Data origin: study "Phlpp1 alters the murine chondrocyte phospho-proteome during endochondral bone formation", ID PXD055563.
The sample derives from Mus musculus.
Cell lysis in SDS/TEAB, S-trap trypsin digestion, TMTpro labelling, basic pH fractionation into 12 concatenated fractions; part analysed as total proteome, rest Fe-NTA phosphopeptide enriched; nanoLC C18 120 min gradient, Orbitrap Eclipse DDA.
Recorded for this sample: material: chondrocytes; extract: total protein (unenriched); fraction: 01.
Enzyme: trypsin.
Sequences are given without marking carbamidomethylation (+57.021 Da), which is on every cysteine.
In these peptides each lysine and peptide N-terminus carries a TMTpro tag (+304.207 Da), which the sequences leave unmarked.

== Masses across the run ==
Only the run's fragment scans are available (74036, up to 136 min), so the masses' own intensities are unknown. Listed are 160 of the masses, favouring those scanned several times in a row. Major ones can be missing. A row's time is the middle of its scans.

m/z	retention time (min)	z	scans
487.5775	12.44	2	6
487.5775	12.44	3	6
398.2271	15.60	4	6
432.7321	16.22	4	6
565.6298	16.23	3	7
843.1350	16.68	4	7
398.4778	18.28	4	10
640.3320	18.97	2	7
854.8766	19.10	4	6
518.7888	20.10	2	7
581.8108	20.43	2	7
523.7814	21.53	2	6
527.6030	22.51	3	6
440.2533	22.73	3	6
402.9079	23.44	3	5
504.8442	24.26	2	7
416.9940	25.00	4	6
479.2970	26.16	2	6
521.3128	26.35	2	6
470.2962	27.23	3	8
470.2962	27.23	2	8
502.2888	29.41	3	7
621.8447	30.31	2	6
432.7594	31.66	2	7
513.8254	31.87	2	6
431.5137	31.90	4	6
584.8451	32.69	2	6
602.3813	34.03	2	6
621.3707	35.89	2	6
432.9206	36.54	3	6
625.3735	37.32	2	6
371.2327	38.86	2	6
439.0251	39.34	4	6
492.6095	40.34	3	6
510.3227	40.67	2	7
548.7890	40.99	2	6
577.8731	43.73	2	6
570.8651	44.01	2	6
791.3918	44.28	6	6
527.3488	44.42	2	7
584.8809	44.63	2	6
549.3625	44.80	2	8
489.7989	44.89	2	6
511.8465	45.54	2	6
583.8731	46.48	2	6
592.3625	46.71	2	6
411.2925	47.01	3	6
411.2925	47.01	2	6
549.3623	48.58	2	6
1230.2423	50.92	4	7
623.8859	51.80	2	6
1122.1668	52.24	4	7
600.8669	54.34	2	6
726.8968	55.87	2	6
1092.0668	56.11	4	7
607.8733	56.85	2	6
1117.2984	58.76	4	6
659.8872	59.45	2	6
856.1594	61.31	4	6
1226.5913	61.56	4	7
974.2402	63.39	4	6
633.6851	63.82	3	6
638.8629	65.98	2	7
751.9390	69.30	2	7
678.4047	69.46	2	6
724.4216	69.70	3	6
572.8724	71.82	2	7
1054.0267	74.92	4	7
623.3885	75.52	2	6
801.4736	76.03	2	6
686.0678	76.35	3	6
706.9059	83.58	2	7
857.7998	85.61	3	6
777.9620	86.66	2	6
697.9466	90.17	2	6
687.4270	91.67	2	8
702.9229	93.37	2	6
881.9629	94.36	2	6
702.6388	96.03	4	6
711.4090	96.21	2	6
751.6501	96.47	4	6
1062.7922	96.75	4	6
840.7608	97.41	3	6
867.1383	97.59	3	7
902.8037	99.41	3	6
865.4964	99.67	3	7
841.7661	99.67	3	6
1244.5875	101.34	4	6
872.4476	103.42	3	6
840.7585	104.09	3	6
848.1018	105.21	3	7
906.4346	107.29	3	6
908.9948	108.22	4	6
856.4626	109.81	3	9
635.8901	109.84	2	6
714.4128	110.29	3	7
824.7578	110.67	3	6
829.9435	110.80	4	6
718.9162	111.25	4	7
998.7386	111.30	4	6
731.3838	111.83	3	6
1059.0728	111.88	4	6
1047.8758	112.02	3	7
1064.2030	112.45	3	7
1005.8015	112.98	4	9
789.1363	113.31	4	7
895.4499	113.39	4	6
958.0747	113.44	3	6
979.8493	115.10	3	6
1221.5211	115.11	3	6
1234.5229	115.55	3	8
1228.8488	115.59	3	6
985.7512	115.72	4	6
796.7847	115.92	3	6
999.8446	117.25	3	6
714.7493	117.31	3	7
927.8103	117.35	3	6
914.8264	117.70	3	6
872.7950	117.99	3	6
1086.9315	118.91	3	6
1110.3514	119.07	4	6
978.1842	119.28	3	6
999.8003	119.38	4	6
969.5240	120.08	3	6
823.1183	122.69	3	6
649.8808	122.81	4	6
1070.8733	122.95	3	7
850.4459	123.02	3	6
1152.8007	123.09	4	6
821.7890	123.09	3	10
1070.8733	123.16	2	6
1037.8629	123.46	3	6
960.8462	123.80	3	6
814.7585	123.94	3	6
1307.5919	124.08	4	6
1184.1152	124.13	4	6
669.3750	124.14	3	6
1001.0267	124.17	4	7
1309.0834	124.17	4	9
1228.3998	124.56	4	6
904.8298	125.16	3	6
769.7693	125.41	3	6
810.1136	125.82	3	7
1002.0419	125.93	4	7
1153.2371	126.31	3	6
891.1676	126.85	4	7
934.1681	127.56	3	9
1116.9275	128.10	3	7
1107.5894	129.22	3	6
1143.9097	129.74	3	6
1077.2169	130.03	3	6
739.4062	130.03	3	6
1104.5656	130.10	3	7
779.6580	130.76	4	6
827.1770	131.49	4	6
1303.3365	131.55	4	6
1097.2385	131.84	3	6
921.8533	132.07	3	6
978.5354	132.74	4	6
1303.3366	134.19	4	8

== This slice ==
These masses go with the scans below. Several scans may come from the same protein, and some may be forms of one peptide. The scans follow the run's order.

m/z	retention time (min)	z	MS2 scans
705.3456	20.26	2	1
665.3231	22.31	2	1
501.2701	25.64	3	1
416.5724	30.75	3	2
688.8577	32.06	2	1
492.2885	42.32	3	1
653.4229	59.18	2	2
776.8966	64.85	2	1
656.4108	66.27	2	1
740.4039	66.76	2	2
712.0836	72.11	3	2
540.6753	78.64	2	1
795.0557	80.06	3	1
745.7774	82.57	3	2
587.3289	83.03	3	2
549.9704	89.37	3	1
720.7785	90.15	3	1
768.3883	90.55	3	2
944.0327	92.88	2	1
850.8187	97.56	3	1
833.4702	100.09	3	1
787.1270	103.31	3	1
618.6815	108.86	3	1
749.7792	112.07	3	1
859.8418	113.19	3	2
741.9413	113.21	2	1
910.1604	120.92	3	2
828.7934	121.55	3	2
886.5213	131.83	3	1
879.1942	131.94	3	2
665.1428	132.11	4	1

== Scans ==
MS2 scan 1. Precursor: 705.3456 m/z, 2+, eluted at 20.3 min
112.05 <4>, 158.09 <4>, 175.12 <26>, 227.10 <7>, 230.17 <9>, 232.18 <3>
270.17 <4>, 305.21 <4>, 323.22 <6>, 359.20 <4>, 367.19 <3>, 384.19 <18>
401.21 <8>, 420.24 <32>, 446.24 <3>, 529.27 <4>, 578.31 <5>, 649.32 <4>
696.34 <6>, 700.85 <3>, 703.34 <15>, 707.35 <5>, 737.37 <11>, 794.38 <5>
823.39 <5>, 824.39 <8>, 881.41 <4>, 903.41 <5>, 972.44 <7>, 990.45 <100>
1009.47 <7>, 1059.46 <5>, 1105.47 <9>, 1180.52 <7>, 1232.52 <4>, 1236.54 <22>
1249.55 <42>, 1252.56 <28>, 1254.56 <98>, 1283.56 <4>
Marked peaks: 158.09 = y1-NH3, 175.12 = y1, 227.10 = internal PE, 305.21 = intact tag, 384.19 = y3-NH3, 401.21 = y3, 420.24 = b1, 529.27 = y4, 578.31 = b3, 696.34 = precursor-H2O++, 703.34 = y6, 707.35 = b4, 794.38 = b5, 881.41 = b6, 903.41 = y8, 972.44 = y9-H2O, 990.45 = y9, 1009.47 = b7
Interpretation: N[Deamidated]SAESSQPER
Confidence: almost certain, 99%
Alternative assignments: none
Source protein: Nucleolar protein 8 (Nol8, Q3UHX0)

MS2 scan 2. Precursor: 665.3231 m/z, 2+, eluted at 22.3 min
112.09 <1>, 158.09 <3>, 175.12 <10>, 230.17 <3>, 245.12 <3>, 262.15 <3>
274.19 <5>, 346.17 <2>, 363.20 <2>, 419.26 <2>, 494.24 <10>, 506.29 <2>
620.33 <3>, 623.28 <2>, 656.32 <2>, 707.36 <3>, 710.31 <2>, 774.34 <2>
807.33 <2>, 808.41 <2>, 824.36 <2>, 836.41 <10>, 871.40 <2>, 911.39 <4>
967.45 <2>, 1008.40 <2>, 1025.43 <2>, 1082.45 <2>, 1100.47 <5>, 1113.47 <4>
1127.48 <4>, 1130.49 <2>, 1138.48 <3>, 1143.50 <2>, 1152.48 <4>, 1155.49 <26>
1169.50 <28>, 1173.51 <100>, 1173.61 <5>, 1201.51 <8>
Marked peaks: 112.09 = R-NH3 immonium, 158.09 = y1-NH3, 175.12 = y1, 245.12 = y2-NH3, 262.15 = y2, 346.17 = y3-NH3, 363.20 = y3, 419.26 = b1, 494.24 = y4, 506.29 = b2, 620.33 = b3, 623.28 = y5, 656.32 = precursor-H2O++, 707.36 = b4, 710.31 = y6, 807.33 = y7-NH3, 808.41 = a5, 824.36 = y7, 836.41 = b5, 911.39 = y8, 967.45 = b6
Interpretation: NSNSEMTSR
Confidence: almost certain, 99%
Alternative assignments: none
Source protein: E3 SUMO-protein ligase RanBP2 (Ranbp2, Q9ERU9)

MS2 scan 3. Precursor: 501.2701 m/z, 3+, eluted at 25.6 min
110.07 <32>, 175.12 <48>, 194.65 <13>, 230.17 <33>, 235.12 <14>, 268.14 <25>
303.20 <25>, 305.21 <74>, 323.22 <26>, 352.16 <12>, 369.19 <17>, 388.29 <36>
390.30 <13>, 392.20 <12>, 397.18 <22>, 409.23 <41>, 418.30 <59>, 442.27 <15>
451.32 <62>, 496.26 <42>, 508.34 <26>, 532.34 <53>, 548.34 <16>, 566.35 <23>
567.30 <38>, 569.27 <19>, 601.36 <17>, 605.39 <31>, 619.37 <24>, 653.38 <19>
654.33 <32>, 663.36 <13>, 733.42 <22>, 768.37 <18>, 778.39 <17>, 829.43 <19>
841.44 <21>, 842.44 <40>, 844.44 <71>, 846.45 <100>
Marked peaks: 110.07 = H immonium, 175.12 = y1, 305.21 = intact tag, 390.30 = a1, 392.20 = y3-NH3, 409.23 = y3, 418.30 = b1, 496.26 = y4, 532.34 = b2, 567.30 = y5, 601.36 = b3-H2O, 619.37 = b3, 654.33 = y6, 733.42 = b4, 768.37 = y7
Interpretation: LNSNNSASPHR isolated at M+1
Confidence: highly likely, 90%
Alternative assignments: none
Source protein: E3 SUMO-protein ligase RanBP2 (Ranbp2, Q9ERU9)

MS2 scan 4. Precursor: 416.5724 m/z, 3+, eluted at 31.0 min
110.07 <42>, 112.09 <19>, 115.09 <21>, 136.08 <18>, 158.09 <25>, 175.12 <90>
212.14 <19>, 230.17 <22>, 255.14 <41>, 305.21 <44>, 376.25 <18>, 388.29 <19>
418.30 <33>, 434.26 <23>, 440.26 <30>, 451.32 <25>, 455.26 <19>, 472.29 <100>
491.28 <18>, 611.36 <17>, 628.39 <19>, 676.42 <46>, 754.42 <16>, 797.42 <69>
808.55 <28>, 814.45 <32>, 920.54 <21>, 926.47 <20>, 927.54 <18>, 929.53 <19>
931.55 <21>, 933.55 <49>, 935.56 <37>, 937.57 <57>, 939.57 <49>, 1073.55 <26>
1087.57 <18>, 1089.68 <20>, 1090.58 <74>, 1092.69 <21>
Marked peaks: 112.09 = R-NH3 immonium, 158.09 = y1-NH3, 175.12 = y1, 305.21 = intact tag, 434.26 = b1, 455.26 = y4-NH3, 472.29 = y4, 491.28 = b2, 611.36 = y5-NH3, 628.39 = y5, 797.42 = y7-NH3, 814.45 = y7
Interpretation: EGERPSLR
Confidence: almost certain, 99%
Alternative assignments: none
Source protein: Eukaryotic translation initiation factor 3 subunit M (Eif3m, Q99JX4)

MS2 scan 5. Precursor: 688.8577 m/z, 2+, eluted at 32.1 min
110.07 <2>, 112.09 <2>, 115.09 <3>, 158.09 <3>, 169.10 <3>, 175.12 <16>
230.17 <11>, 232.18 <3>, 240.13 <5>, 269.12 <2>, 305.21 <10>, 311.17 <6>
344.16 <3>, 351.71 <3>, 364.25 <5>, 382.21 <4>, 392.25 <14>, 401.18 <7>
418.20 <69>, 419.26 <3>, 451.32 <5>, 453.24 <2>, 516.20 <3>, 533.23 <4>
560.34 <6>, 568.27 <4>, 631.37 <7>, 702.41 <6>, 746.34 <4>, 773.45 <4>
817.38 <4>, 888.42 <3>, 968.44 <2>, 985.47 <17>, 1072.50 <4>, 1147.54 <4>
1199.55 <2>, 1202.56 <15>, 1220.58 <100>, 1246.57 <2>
Marked peaks: 112.09 = R-NH3 immonium, 158.09 = y1-NH3, 169.10 = internal PA, 175.12 = y1, 240.13 = internal PAA, 305.21 = intact tag, 311.17 = internal PAAA, 344.16 = y3-NH3, 364.25 = a1, 382.21 = internal PAAAA, 392.25 = b1, 401.18 = y4-NH3, 418.20 = y4, 453.24 = internal PAAAAA, 516.20 = y5-NH3, 533.23 = y5, 560.34 = b3, 631.37 = b4, 702.41 = b5, 746.34 = y8, 773.45 = b6, 817.38 = y9, 888.42 = y10, 968.44 = y11-NH3, 985.47 = y11
Interpretation: SPAAAAADGGER
Confidence: almost certain, 99%
Alternative assignments: none
Source protein: Nuclear envelope pore membrane protein POM 121 (Pom121, Q8K3Z9)

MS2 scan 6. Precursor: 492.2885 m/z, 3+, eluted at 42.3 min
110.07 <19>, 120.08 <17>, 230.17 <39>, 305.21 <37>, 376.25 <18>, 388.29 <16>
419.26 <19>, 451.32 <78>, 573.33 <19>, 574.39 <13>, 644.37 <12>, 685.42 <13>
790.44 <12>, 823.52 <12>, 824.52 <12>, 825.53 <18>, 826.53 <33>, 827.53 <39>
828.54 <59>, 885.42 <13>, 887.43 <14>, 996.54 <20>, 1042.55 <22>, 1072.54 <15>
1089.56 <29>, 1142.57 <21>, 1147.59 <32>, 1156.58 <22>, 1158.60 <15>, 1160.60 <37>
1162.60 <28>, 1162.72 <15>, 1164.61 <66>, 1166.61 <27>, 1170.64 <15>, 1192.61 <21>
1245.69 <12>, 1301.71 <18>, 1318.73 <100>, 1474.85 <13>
Marked peaks: 120.08 = F immonium, 305.21 = intact tag, 451.32 = y1, 573.33 = b2-NH3, 644.37 = b3-NH3, 685.42 = y3, 790.44 = b4, 996.54 = y6-H2O, 1474.85 = precursor
Interpretation: REAESFK
Confidence: highly likely, 85%
Alternative assignments: none
Source protein: DnaJ homolog subfamily C member 7 (Dnajc7, Q9QYI3)

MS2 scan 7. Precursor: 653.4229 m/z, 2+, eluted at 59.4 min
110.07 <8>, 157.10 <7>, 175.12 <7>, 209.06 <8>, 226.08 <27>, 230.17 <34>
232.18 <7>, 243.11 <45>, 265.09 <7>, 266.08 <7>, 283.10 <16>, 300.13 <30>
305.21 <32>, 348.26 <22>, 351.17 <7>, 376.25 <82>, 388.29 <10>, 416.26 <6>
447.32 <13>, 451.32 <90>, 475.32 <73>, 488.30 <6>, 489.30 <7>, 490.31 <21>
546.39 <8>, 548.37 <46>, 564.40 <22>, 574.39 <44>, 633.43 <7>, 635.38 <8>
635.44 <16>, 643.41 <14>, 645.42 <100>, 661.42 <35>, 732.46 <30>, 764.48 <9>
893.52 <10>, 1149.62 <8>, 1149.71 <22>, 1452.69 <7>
Marked peaks: 305.21 = intact tag, 348.26 = a1, 376.25 = b1, 416.26 = y5++, 447.32 = a2, 451.32 = y1, 475.32 = b2, 546.39 = a3, 548.37 = y2, 574.39 = b3, 633.43 = a4, 643.41 = b4-H2O, 645.42 = y3, 661.42 = b4, 732.46 = y4
Interpretation: AVVSPPK
Confidence: almost certain, 99%
Alternative assignments: none
Source protein: E3 SUMO-protein ligase RanBP2 (Ranbp2, Q9ERU9)

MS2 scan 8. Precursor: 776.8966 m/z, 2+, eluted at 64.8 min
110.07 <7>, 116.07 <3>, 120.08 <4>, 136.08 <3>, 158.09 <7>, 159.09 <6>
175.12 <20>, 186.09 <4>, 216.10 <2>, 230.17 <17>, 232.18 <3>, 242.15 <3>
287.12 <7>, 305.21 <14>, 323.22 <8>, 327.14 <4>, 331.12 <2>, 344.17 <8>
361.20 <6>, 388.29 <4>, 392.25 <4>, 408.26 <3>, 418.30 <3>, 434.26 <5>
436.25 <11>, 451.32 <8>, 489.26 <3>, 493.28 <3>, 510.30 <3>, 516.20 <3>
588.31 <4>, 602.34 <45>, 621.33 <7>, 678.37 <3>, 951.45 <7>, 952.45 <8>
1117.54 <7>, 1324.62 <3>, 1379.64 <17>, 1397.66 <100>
Marked peaks: 158.09 = y1-NH3, 159.09 = W immonium, 175.12 = y1, 305.21 = intact tag, 331.12 = internal QSD, 344.17 = y2-NH3, 361.20 = y2, 408.26 = a1, 436.25 = b1, 489.26 = y3, 493.28 = b2, 602.34 = y4, 621.33 = b3, 951.45 = b6, 952.45 = b6 iso1, 1117.54 = y9
Interpretation: MGQQSDIQWR
Confidence: almost certain, 99%
Alternative assignments: none
Source protein: E3 SUMO-protein ligase RanBP2 (Ranbp2, Q9ERU9)

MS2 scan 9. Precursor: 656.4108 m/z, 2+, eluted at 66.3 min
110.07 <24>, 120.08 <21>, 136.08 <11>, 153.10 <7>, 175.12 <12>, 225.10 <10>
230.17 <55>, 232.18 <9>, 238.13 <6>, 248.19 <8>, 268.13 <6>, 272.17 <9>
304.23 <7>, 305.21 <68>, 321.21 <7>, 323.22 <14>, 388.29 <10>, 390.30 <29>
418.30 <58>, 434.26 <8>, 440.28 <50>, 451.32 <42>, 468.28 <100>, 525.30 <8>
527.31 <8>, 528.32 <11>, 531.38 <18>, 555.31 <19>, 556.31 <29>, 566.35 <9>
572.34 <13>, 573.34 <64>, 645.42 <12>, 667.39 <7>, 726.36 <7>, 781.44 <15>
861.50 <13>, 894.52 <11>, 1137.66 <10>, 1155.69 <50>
Marked peaks: 305.21 = intact tag, 390.30 = a1, 418.30 = b1, 451.32 = y1, 531.38 = b2, 566.35 = y2, 781.44 = y5, 861.50 = b6, 894.52 = y6
Interpretation: ILASGDK
Confidence: highly likely, 90%
Alternative assignments: none
Source protein: Zinc finger protein 160 (Zfp160, E9Q459)

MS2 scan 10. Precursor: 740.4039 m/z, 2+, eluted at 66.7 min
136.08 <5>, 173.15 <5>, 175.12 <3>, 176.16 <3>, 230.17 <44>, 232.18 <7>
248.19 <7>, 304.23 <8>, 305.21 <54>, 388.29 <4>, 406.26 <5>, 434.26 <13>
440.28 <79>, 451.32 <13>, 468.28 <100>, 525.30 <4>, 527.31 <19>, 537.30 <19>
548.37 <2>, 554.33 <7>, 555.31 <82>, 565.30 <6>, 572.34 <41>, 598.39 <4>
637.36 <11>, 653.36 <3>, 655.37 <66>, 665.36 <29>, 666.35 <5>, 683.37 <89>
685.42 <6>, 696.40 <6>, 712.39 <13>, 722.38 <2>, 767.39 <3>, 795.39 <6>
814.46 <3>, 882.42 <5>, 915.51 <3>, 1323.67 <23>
Marked peaks: 305.21 = intact tag, 406.26 = a1, 434.26 = b1, 451.32 = y1, 537.30 = a2, 565.30 = b2, 598.39 = y2, 666.35 = b3, 685.42 = y3, 767.39 = a4, 795.39 = b4, 814.46 = y4, 882.42 = b5, 915.51 = y5
Interpretation: EMTESFK
Confidence: highly likely, 90%
Alternative assignments: none
Source protein: E3 SUMO-protein ligase RanBP2 (Ranbp2, Q9ERU9)

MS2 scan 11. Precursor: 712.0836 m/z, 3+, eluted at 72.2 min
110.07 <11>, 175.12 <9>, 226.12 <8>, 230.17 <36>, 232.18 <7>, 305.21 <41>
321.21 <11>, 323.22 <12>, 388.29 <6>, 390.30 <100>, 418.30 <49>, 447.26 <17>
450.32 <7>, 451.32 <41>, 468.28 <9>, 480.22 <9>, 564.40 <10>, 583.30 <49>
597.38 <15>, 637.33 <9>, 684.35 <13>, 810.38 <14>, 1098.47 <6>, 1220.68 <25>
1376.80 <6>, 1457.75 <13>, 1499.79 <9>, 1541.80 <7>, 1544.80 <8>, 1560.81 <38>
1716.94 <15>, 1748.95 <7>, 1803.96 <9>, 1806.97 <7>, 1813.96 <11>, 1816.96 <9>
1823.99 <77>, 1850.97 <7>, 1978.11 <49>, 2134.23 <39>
Marked peaks: 305.21 = intact tag, 390.30 = a1, 418.30 = b1, 451.32 = y1, 564.40 = y2, 1376.80 = y9, 1457.75 = b10, 1716.94 = y12, 2134.23 = precursor
Interpretation: IPQDRPTSEELLK
Confidence: almost certain, 99%
Alternative assignments: none
Source protein: Serine/threonine-protein kinase TAO1 (Taok1, Q5F2E8)

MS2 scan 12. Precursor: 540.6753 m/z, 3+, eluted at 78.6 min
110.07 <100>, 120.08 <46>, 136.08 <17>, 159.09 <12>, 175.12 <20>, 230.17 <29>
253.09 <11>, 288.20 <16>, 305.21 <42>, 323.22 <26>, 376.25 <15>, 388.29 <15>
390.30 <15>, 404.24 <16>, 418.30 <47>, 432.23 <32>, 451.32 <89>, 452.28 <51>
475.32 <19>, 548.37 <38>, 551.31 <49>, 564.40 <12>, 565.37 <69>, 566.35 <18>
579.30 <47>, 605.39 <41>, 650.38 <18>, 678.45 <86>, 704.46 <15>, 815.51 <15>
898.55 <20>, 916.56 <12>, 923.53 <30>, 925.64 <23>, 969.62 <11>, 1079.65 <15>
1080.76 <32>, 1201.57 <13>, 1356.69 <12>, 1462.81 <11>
Marked peaks: 110.07 = H immonium, 120.08 = F immonium, 305.21 = intact tag, 451.32 = y1, 452.28 = b1, 548.37 = y2, 565.37 = b2, 605.39 = y3, 678.45 = b3, 704.46 = y4, 815.51 = b4, 898.55 = b5-H2O, 916.56 = b5
Interpretation: FIIHTVGPK
Confidence: almost certain, 99%
Alternative assignments: none
Source protein: Ganglioside-induced differentiation-associated protein 2 (Gdap2, Q9DBL2)

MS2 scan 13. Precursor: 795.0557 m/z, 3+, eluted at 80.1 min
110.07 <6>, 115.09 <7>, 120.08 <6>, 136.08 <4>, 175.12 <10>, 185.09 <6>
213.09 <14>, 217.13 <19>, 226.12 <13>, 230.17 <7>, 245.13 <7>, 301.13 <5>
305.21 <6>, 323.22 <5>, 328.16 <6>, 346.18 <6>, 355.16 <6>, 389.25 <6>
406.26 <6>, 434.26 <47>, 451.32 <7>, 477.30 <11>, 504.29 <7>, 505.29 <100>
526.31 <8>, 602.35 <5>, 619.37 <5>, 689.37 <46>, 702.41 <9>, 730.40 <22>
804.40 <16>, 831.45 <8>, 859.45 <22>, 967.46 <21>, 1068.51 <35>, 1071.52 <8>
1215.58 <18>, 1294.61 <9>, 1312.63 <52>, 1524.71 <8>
Marked peaks: 110.07 = H immonium, 120.08 = F immonium, 136.08 = Y immonium, 175.12 = y1, 185.09 = internal PD-CO, 213.09 = internal PD, 217.13 = internal PF-CO, 226.12 = internal PQ, 245.13 = internal PF, 301.13 = internal YH, 305.21 = intact tag, 328.16 = internal PFT-H2O, 346.18 = internal PFT, 355.16 = internal PQE, 389.25 = y3, 406.26 = a1, 434.26 = b1, 477.30 = a2, 505.29 = b2, 526.31 = y4, 602.35 = b3, 689.37 = y5, 702.41 = a4, 730.40 = b4, 804.40 = y6, 831.45 = a5, 859.45 = b5, 967.46 = y7, 1068.51 = y8, 1071.52 = b7, 1215.58 = y9, 1294.61 = y10-H2O, 1312.63 = y10, 1524.71 = y12
Interpretation: EAPQEPDPFTYDYHTLR
Confidence: almost certain, 99%
Alternative assignments: none
Source protein: Phospholemman (Fxyd1, Q9Z239)

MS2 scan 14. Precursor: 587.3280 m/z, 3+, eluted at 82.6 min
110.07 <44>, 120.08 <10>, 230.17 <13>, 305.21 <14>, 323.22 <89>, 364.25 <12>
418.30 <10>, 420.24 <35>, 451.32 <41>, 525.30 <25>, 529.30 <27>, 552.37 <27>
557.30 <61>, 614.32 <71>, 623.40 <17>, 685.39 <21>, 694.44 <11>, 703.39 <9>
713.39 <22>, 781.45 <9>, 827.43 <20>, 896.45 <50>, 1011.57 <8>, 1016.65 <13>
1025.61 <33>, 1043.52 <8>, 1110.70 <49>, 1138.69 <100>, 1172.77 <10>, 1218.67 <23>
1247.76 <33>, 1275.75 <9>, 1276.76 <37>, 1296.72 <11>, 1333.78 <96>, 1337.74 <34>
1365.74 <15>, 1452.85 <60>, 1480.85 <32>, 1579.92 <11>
Marked peaks: 110.07 = H immonium, 305.21 = intact tag, 525.30 = b2, 1218.67 = y11-NH3
Interpretation: GYPLEDATHIALR
Confidence: about even, 55%
Alternative assignments: GTTASSSGDALGK (less likely, 5%)
Source protein: Ganglioside-induced differentiation-associated protein 2 (Gdap2, Q9DBL2), if the peptide is right

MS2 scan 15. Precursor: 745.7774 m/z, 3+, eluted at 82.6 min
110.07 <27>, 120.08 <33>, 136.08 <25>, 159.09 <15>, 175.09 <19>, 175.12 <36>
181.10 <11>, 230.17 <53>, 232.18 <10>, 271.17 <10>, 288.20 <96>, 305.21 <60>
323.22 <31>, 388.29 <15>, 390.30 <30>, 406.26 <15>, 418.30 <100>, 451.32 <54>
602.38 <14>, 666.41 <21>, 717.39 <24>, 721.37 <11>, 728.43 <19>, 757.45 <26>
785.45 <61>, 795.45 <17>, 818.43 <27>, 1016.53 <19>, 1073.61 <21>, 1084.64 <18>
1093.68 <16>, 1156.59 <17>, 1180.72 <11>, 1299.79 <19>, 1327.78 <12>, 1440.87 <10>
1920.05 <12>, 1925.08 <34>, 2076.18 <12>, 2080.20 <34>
Marked peaks: 120.08 = F immonium, 305.21 = intact tag, 451.32 = y1, 666.41 = y3, 795.45 = y4, 1093.68 = b4, 1180.72 = b5, 1299.79 = a6, 1327.78 = b6, 1440.87 = b7
Interpretation: KELNSFLESQK
Confidence: almost certain, 99%
Alternative assignments: none
Source protein: Serine/threonine-protein kinase TAO1 (Taok1, Q5F2E8)

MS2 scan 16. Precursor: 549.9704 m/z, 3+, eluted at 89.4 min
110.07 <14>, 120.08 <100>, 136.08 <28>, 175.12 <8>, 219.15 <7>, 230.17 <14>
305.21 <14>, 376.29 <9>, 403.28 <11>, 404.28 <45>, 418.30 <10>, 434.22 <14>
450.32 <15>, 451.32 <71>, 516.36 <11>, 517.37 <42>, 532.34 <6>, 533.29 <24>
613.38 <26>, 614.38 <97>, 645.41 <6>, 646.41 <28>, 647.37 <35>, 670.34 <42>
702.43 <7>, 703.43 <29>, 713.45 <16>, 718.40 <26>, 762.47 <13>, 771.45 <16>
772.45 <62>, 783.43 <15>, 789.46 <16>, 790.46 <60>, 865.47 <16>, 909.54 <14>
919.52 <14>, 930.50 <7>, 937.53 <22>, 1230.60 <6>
Marked peaks: 110.07 = H immonium, 120.08 = F immonium, 175.12 = y1, 305.21 = intact tag, 418.30 = b1, 434.22 = y3, 532.34 = b2, 533.29 = y4, 647.37 = b3, 670.34 = y5, 718.40 = b4, 783.43 = y6, 865.47 = b5, 930.50 = y7, 1230.60 = y10
Interpretation: INDAFLHVMQR
Confidence: almost certain, 99%
Alternative assignments: none
Source protein: Quinone oxidoreductase-like protein 2 (Cryzl2, Q3UNZ8)

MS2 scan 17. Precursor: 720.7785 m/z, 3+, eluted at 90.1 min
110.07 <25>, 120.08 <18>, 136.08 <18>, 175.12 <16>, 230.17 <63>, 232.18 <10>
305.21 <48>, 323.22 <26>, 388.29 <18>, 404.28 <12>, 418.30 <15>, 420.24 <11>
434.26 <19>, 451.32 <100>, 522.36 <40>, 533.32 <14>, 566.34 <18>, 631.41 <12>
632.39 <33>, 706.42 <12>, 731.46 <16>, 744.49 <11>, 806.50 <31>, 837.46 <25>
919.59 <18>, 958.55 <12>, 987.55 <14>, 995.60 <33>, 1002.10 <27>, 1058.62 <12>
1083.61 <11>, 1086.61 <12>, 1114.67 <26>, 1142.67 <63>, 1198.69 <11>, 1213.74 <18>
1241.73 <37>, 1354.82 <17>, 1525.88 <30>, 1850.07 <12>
Marked peaks: 120.08 = F immonium, 305.21 = intact tag, 434.26 = b1, 451.32 = y1, 522.36 = y2, 706.42 = b7++, 806.50 = y5, 919.59 = y6, 995.60 = b3, 1114.67 = a4, 1142.67 = b4, 1213.74 = a5, 1241.73 = b5, 1354.82 = b6, 1525.88 = b8
Interpretation: EKEFVLGNLAK
Confidence: almost certain, 99%
Alternative assignments: none
Source protein: Alanine aminotransferase 2 (Gpt2, Q8BGT5)

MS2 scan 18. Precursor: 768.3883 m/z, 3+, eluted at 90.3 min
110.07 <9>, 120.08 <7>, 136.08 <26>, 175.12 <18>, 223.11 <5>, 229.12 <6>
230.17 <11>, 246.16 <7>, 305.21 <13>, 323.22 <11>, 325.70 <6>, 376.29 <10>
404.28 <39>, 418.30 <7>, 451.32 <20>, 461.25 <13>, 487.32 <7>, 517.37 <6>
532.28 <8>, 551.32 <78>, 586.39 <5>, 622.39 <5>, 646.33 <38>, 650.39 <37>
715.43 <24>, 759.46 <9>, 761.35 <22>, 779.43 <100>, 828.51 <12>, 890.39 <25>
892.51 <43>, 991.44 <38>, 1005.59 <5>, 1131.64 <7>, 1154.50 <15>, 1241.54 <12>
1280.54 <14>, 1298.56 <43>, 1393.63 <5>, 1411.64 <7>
Marked peaks: 136.08 = Y immonium, 175.12 = y1, 229.12 = internal VE, 246.16 = y2, 305.21 = intact tag, 376.29 = a1, 404.28 = b1, 461.25 = y4, 487.32 = b2-CH4SO, 532.28 = y5, 551.32 = b2, 586.39 = b3-CH4SO, 622.39 = a3, 646.33 = y6, 650.39 = b3, 715.43 = b4-CH4SO, 761.35 = y7, 779.43 = b4, 828.51 = b5-CH4SO, 890.39 = y8, 892.51 = b5, 991.44 = y9, 1005.59 = b6, 1131.64 = b8-H2O, 1154.50 = y10, 1241.54 = y11, 1280.54 = y12-H2O, 1298.56 = y12, 1393.63 = y13-H2O, 1411.64 = y13
Interpretation: VM[Oxidation]VELLGSYTEDNASQAR
Confidence: almost certain, 99%
Alternative assignments: none
Source protein: Eukaryotic translation initiation factor 3 subunit M (Eif3m, Q99JX4)

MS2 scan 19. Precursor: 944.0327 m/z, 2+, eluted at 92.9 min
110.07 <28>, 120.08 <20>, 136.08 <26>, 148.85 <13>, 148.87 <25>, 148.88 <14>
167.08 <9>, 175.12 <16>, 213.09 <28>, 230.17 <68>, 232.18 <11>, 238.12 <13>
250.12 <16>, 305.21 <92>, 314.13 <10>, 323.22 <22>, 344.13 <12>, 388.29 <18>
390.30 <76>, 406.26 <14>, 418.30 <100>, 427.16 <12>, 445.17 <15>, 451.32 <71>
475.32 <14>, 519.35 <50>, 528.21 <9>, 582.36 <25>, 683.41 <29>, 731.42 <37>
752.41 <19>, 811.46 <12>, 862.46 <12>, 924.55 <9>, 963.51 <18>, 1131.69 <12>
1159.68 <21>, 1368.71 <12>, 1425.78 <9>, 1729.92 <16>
Marked peaks: 213.09 = internal PD, 305.21 = intact tag, 314.13 = internal TPD, 344.13 = internal PDM, 390.30 = a1, 418.30 = b1, 445.17 = internal TPDM, 451.32 = y1, 519.35 = b2, 582.36 = y2, 683.41 = y3, 731.42 = b4, 811.46 = y4, 862.46 = b5, 924.55 = y5, 963.51 = b6, 1368.71 = y9
Interpretation: ITPDMTLQTMK
Confidence: almost certain, 99%
Alternative assignments: none
Source protein: E3 SUMO-protein ligase RanBP2 (Ranbp2, Q9ERU9)

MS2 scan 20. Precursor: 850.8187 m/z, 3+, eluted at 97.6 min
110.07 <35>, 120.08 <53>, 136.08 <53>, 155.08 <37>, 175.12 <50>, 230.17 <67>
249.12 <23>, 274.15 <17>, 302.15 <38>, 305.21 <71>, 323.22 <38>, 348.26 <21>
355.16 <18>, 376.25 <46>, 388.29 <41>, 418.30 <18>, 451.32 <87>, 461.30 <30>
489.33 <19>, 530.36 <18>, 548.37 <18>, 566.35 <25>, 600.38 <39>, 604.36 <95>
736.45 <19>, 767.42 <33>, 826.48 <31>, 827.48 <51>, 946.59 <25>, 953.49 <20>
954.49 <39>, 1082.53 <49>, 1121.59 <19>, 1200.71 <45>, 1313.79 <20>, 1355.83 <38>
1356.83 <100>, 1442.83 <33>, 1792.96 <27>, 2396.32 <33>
Marked peaks: 136.08 = Y immonium, 175.12 = y1, 305.21 = intact tag, 348.26 = a1, 355.16 = internal PEQ, 376.25 = b1, 489.33 = b2, 600.38 = y5, 604.36 = b3, 767.42 = b4, 826.48 = y7, 953.49 = b6, 1082.53 = b7, 1355.83 = y9
Interpretation: ALDYADELPKPEQLAIR
Confidence: almost certain, 99%
Alternative assignments: none
Source protein: E3 SUMO-protein ligase RanBP2 (Ranbp2, Q9ERU9)

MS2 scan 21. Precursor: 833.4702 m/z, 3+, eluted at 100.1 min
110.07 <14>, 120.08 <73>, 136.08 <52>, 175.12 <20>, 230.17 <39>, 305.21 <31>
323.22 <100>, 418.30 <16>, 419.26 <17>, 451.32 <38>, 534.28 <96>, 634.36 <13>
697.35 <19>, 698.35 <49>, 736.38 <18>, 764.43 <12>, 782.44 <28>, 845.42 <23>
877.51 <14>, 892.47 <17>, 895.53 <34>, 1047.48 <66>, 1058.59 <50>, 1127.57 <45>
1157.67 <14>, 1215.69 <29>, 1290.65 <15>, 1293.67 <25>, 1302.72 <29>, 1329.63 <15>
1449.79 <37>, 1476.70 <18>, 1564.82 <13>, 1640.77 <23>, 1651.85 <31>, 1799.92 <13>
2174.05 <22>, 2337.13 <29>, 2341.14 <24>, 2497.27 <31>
Marked peaks: 120.08 = F immonium, 136.08 = Y immonium, 305.21 = intact tag, 451.32 = y1, 634.36 = b6++
Interpretation: ESQAKDVIEEYFK
Confidence: about even, 60%
Alternative assignments: none
Source protein: Small ribosomal subunit protein eS12 (Rps12, P63323), if the peptide is right

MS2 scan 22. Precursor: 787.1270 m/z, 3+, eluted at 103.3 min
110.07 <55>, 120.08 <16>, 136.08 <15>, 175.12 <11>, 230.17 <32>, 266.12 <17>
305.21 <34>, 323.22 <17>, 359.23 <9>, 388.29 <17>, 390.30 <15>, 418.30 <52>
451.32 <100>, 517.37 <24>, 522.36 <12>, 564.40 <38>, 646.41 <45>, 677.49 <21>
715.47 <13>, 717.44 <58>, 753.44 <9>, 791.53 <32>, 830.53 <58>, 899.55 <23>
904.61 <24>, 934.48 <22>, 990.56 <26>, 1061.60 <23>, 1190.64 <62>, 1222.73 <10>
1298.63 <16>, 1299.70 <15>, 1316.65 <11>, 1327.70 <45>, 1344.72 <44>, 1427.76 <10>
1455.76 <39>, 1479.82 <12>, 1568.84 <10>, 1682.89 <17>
Marked peaks: 110.07 = H immonium, 266.12 = internal HQ, 305.21 = intact tag, 390.30 = a1, 418.30 = b1, 451.32 = y1, 517.37 = b2, 564.40 = y2, 646.41 = b3, 677.49 = y3, 717.44 = b4, 791.53 = y4, 830.53 = b5, 904.61 = y5, 990.56 = b6, 1061.60 = b7, 1190.64 = b8, 1299.70 = a9, 1327.70 = b9, 1427.76 = a10, 1455.76 = b10, 1568.84 = b11, 1682.89 = b12
Interpretation: LVEALCAEHQINLIK
Confidence: almost certain, 99%
Alternative assignments: none
Source protein: Small ribosomal subunit protein eS12 (Rps12, P63323)

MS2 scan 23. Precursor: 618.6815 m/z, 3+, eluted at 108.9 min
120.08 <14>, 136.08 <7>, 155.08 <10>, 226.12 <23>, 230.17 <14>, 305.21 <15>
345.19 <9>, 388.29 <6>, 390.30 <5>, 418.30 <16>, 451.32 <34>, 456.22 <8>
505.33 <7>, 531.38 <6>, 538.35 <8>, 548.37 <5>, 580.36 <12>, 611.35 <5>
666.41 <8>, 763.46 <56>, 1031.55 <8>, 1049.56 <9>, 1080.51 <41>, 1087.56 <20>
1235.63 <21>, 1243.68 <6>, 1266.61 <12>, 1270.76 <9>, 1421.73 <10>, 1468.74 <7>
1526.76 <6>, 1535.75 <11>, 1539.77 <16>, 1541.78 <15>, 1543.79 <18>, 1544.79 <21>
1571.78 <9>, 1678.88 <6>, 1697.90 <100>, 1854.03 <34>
Marked peaks: 136.08 = Y immonium, 305.21 = intact tag, 390.30 = a1, 418.30 = b1, 451.32 = y1, 531.38 = b2, 611.35 = y2, 1031.55 = y6, 1243.68 = b8, 1854.03 = precursor
Interpretation: LLYEALVDCK with a sodium ion in place of a proton (+21.982 Da) (unlocalised)
Confidence: about even, 40%
Alternative assignments: none
Source protein: Eukaryotic translation initiation factor 3 subunit M (Eif3m, Q99JX4), if the peptide is right

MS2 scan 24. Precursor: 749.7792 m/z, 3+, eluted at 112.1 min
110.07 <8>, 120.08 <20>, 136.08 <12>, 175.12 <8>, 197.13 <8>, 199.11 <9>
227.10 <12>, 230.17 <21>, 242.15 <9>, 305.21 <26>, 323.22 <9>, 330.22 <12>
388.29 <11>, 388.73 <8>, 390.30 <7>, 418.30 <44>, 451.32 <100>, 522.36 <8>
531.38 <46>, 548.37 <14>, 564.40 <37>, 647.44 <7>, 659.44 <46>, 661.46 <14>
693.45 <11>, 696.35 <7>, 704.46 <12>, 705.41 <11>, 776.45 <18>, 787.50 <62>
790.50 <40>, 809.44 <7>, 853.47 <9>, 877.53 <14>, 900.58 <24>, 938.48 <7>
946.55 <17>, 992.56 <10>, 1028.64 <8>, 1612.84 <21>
Marked peaks: 199.11 = internal PE-CO, 227.10 = internal PE, 242.15 = internal LQ, 305.21 = intact tag, 390.30 = a1, 418.30 = b1, 451.32 = y1, 531.38 = b2, 564.40 = y2, 659.44 = b3, 693.45 = y3, 787.50 = b4, 790.50 = y4, 877.53 = y5, 900.58 = b5, 992.56 = y6, 1028.64 = b6
Interpretation: LLQQLQNLDSPELK
Confidence: almost certain, 99%
Alternative assignments: none
Source protein: Tuberin (Tsc2, Q61037)

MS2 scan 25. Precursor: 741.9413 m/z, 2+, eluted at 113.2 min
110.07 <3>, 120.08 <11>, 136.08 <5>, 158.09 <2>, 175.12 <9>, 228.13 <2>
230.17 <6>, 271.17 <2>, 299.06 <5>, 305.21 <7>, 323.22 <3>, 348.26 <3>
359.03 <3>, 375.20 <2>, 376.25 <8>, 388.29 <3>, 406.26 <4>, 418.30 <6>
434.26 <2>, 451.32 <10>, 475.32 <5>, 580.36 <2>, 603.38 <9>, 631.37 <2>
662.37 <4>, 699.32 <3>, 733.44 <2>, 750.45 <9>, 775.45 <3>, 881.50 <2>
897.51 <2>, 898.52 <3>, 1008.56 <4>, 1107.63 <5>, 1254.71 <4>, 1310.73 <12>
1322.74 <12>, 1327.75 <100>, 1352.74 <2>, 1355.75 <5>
Marked peaks: 120.08 = F immonium, 158.09 = y1-NH3, 175.12 = y1, 271.17 = y2-NH3, 305.21 = intact tag, 348.26 = a1, 375.20 = internal VQF, 376.25 = b1, 475.32 = b2, 603.38 = b3, 733.44 = y6, 750.45 = b4, 897.51 = b5, 1008.56 = y8, 1107.63 = y9
Interpretation: AVQFFVQALR
Confidence: almost certain, 99%
Alternative assignments: none
Source protein: DnaJ homolog subfamily C member 7 (Dnajc7, Q9QYI3)

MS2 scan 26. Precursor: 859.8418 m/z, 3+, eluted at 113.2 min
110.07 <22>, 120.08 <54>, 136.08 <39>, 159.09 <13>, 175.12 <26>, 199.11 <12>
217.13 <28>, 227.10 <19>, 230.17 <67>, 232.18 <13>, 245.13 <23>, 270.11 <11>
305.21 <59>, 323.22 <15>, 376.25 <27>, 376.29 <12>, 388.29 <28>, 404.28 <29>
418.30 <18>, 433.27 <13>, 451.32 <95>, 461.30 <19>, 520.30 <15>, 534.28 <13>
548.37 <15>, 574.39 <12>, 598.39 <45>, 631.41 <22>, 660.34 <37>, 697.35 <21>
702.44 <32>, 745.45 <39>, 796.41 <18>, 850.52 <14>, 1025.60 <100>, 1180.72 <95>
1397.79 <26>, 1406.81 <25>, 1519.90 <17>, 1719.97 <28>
Marked peaks: 120.08 = F immonium, 305.21 = intact tag, 376.25 = b1, 433.27 = b2, 451.32 = y1, 520.30 = b3, 598.39 = y2, 745.45 = y3, 1180.72 = b6, 1397.79 = y9, 1406.81 = b8, 1519.90 = b9, 1719.97 = b11
Interpretation: AGSLKDPEIAELFFK
Confidence: almost certain, 99%
Alternative assignments: none
Source protein: Serine/threonine-protein kinase TAO1 (Taok1, Q5F2E8)

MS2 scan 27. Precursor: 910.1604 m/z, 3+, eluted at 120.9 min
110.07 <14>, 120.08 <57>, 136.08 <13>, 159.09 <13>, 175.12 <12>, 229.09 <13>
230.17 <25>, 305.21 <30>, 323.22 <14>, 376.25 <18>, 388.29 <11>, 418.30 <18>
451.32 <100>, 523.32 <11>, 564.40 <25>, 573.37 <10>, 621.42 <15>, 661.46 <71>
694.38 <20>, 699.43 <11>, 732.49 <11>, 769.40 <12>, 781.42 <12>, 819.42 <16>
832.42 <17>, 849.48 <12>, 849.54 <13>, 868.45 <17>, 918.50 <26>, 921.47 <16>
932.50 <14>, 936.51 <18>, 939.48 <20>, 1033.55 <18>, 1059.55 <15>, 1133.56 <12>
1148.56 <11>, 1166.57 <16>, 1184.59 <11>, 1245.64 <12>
Marked peaks: 120.08 = F immonium, 305.21 = intact tag, 376.25 = b1, 451.32 = y1, 523.32 = b2, 564.40 = y2, 661.46 = y3, 694.38 = b4, 732.49 = y4, 781.42 = b5, 868.45 = b6, 921.47 = b7-H2O, 939.48 = b7, 1166.57 = b10-H2O, 1184.59 = b10
Interpretation: AFGNSSATGSLFGFSFNAPLK
Confidence: almost certain, 99%
Alternative assignments: none
Source protein: E3 SUMO-protein ligase RanBP2 (Ranbp2, Q9ERU9)

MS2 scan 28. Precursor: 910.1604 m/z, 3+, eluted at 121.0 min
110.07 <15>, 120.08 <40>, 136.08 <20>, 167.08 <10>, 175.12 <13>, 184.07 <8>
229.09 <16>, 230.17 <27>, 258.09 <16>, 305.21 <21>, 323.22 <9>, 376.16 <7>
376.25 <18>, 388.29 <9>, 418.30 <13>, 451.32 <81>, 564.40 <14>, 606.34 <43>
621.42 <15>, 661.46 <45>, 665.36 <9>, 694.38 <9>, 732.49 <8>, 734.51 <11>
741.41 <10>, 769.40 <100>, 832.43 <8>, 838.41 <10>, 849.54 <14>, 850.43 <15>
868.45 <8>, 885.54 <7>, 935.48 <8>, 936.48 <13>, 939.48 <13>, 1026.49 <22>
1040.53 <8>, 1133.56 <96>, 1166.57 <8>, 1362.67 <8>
The same precursor as scan 27 and at about the same time. The peaks in common include scan 27's b1, b4, b6, b7, y1, y2, y3 and y4.
Marked peaks: 120.08 = F immonium, 305.21 = intact tag, 376.25 = b1, 451.32 = y1, 564.40 = y2, 661.46 = y3, 694.38 = b4, 732.49 = y4, 850.43 = b6-H2O, 868.45 = b6, 939.48 = b7, 1040.53 = b8, 1166.57 = b10-H2O
Interpretation: AFGNSSATGSLFGFSFNAPLK
Confidence: highly likely, 90%
Alternative assignments: none
Source protein: E3 SUMO-protein ligase RanBP2 (Ranbp2, Q9ERU9)

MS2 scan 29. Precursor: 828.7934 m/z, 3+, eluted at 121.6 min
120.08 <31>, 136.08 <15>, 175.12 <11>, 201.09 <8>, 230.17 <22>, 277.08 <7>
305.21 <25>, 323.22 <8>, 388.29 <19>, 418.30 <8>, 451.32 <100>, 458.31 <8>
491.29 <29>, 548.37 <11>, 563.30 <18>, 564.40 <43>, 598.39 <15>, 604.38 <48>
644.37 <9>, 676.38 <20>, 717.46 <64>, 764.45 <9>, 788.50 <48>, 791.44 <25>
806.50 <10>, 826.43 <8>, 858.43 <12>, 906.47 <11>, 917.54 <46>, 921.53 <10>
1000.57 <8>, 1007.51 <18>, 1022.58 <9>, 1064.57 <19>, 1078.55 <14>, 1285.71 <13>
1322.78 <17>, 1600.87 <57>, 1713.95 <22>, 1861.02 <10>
Marked peaks: 201.09 = internal AE, 277.08 = internal EM[Oxidation], 305.21 = intact tag, 451.32 = y1, 491.29 = b1, 564.40 = y2, 604.38 = b2, 717.46 = b3, 788.50 = b4, 806.50 = y4, 917.54 = b5, 921.53 = y5, 1000.57 = b6-CH4SO, 1022.58 = y6, 1064.57 = b6, 1285.71 = b9-CH4SO
Interpretation: WLLAEM[Oxidation]LGDLTDNQLK
Confidence: almost certain, 99%
Alternative assignments: none
Source protein: Eukaryotic translation initiation factor 3 subunit K (Eif3k, Q9DBZ5)

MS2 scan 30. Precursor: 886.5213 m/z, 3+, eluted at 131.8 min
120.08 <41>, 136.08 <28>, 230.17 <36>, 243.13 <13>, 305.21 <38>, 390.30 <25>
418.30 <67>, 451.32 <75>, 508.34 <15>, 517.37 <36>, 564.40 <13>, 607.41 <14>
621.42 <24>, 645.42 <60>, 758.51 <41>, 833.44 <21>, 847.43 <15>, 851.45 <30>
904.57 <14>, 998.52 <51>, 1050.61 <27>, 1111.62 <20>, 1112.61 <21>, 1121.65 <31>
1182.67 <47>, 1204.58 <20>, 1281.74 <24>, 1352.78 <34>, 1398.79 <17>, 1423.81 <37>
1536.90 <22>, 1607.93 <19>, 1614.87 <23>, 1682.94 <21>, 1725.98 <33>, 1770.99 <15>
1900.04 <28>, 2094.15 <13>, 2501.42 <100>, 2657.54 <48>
Marked peaks: no assignments
Interpretation: no reliable match

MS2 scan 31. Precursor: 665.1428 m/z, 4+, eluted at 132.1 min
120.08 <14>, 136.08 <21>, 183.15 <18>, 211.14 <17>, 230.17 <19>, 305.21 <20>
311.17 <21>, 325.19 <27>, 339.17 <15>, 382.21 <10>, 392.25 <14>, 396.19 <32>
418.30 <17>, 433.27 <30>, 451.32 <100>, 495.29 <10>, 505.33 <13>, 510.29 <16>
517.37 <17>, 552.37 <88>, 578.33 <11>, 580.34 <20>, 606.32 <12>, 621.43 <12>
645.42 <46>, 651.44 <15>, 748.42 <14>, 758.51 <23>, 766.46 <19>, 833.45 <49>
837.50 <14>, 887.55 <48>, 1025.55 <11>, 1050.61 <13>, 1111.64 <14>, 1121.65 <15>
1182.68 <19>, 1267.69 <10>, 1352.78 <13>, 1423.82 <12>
Marked peaks: no assignments
Interpretation: no confident match

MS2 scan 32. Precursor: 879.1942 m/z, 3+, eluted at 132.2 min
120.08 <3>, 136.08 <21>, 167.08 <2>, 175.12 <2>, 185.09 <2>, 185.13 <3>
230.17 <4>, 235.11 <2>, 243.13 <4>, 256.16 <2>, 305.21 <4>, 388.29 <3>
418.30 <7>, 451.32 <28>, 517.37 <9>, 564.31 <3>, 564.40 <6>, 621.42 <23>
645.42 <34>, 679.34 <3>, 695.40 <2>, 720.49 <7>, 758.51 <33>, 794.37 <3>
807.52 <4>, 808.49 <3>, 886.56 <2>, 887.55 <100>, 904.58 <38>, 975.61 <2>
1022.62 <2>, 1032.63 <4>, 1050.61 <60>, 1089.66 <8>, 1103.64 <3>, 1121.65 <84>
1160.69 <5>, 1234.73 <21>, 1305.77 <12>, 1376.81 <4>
Marked peaks: 136.08 = Y immonium, 167.08 = internal PS-H2O, 185.09 = internal PS, 185.13 = internal AL, 235.11 = internal YA, 243.13 = internal IE, 256.16 = internal ALA, 305.21 = intact tag, 418.30 = b1, 451.32 = y1, 517.37 = b2, 564.40 = y2, 621.42 = y3, 645.42 = b3, 720.49 = y4, 758.51 = b4, 807.52 = y5, 887.55 = b5, 904.58 = y6, 975.61 = y7, 1022.62 = a6, 1032.63 = y8, 1050.61 = b6, 1089.66 = y9, 1103.64 = b7-H2O, 1121.65 = b7, 1160.69 = y10, 1234.73 = b8, 1305.77 = b9, 1376.81 = b10
Interpretation: LVQIEYALAAVAGGAPSVGIK
Confidence: almost certain, 99%
Alternative assignments: none
Source protein: Proteasome subunit alpha type-2 (Psma2, P49722)

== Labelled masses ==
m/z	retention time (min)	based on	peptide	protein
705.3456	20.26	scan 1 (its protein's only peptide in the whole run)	N[Deamidated]SAESSQPER	Nol8 (rests on one peptide)
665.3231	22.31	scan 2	NSNSEMTSR	Ranbp2
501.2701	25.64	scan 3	LNSNNSASPHR isolated at M+1	Ranbp2
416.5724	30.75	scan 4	EGERPSLR	Eif3m
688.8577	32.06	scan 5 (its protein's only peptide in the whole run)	SPAAAAADGGER	Pom121 (rests on one peptide)
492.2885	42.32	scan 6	REAESFK	Dnajc7
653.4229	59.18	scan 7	AVVSPPK	Ranbp2
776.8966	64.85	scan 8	MGQQSDIQWR	Ranbp2
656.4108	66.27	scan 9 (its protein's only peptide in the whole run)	ILASGDK	Zfp160 (rests on one peptide)
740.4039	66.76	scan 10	EMTESFK	Ranbp2
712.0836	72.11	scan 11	IPQDRPTSEELLK	Taok1
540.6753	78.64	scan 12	FIIHTVGPK	Gdap2
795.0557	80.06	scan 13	EAPQEPDPFTYDYHTLR	Fxyd1
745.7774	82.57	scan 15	KELNSFLESQK	Taok1
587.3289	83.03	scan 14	GYPLEDATHIALR (uncertain)	Gdap2, if the peptide is right
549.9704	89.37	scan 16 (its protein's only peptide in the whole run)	INDAFLHVMQR	Cryzl2 (rests on one peptide)
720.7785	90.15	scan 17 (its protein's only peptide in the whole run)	EKEFVLGNLAK	Gpt2 (rests on one peptide)
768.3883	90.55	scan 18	VM[Oxidation]VELLGSYTEDNASQAR	Eif3m
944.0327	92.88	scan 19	ITPDMTLQTMK	Ranbp2
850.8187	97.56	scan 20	ALDYADELPKPEQLAIR	Ranbp2
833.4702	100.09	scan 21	ESQAKDVIEEYFK (uncertain)	Rps12, if the peptide is right
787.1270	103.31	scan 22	LVEALCAEHQINLIK	Rps12
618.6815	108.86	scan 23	LLYEALVDCK and a sodium ion in place of a proton (+21.982 Da), position not fixed by the fragments (only a guess)	Eif3m, if the peptide is right
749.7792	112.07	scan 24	LLQQLQNLDSPELK	Tsc2
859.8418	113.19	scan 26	AGSLKDPEIAELFFK	Taok1
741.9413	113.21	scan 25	AVQFFVQALR	Dnajc7
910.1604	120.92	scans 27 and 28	AFGNSSATGSLFGFSFNAPLK	Ranbp2
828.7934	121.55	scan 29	WLLAEM[Oxidation]LGDLTDNQLK	Eif3k
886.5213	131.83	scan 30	unassigned	-
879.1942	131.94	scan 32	LVQIEYALAAVAGGAPSVGIK	Psma2
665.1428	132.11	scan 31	unassigned	-

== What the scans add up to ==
- Scans 2, 3, 7, 8, 10, 19, 20, 27 and 28: 8 peptides of E3 SUMO-protein ligase RanBP2 (Ranbp2, Q9ERU9). These scans cover residues 301-310, 830-840, 1262-1278, 2223-2233, 2345-2351, 2372-2401 and 2857-2863 of its 3053 residues.
- Scans 4 and 18: 2 peptides of Eukaryotic translation initiation factor 3 subunit M (Eif3m, Q99JX4). These scans cover residues 95-102 and 184-201 of its 374 residues. Scan 23 may belong here too.
- Scans 6 and 25: 2 peptides of DnaJ homolog subfamily C member 7 (Dnajc7, Q9QYI3). These scans cover residues 26-32 and 229-238 of its 494 residues.
- Scans 11, 15 and 26: 3 peptides of Serine/threonine-protein kinase TAO1 (Taok1, Q5F2E8). These scans cover residues 7-21, 265-277 and 546-556 of its 1001 residues.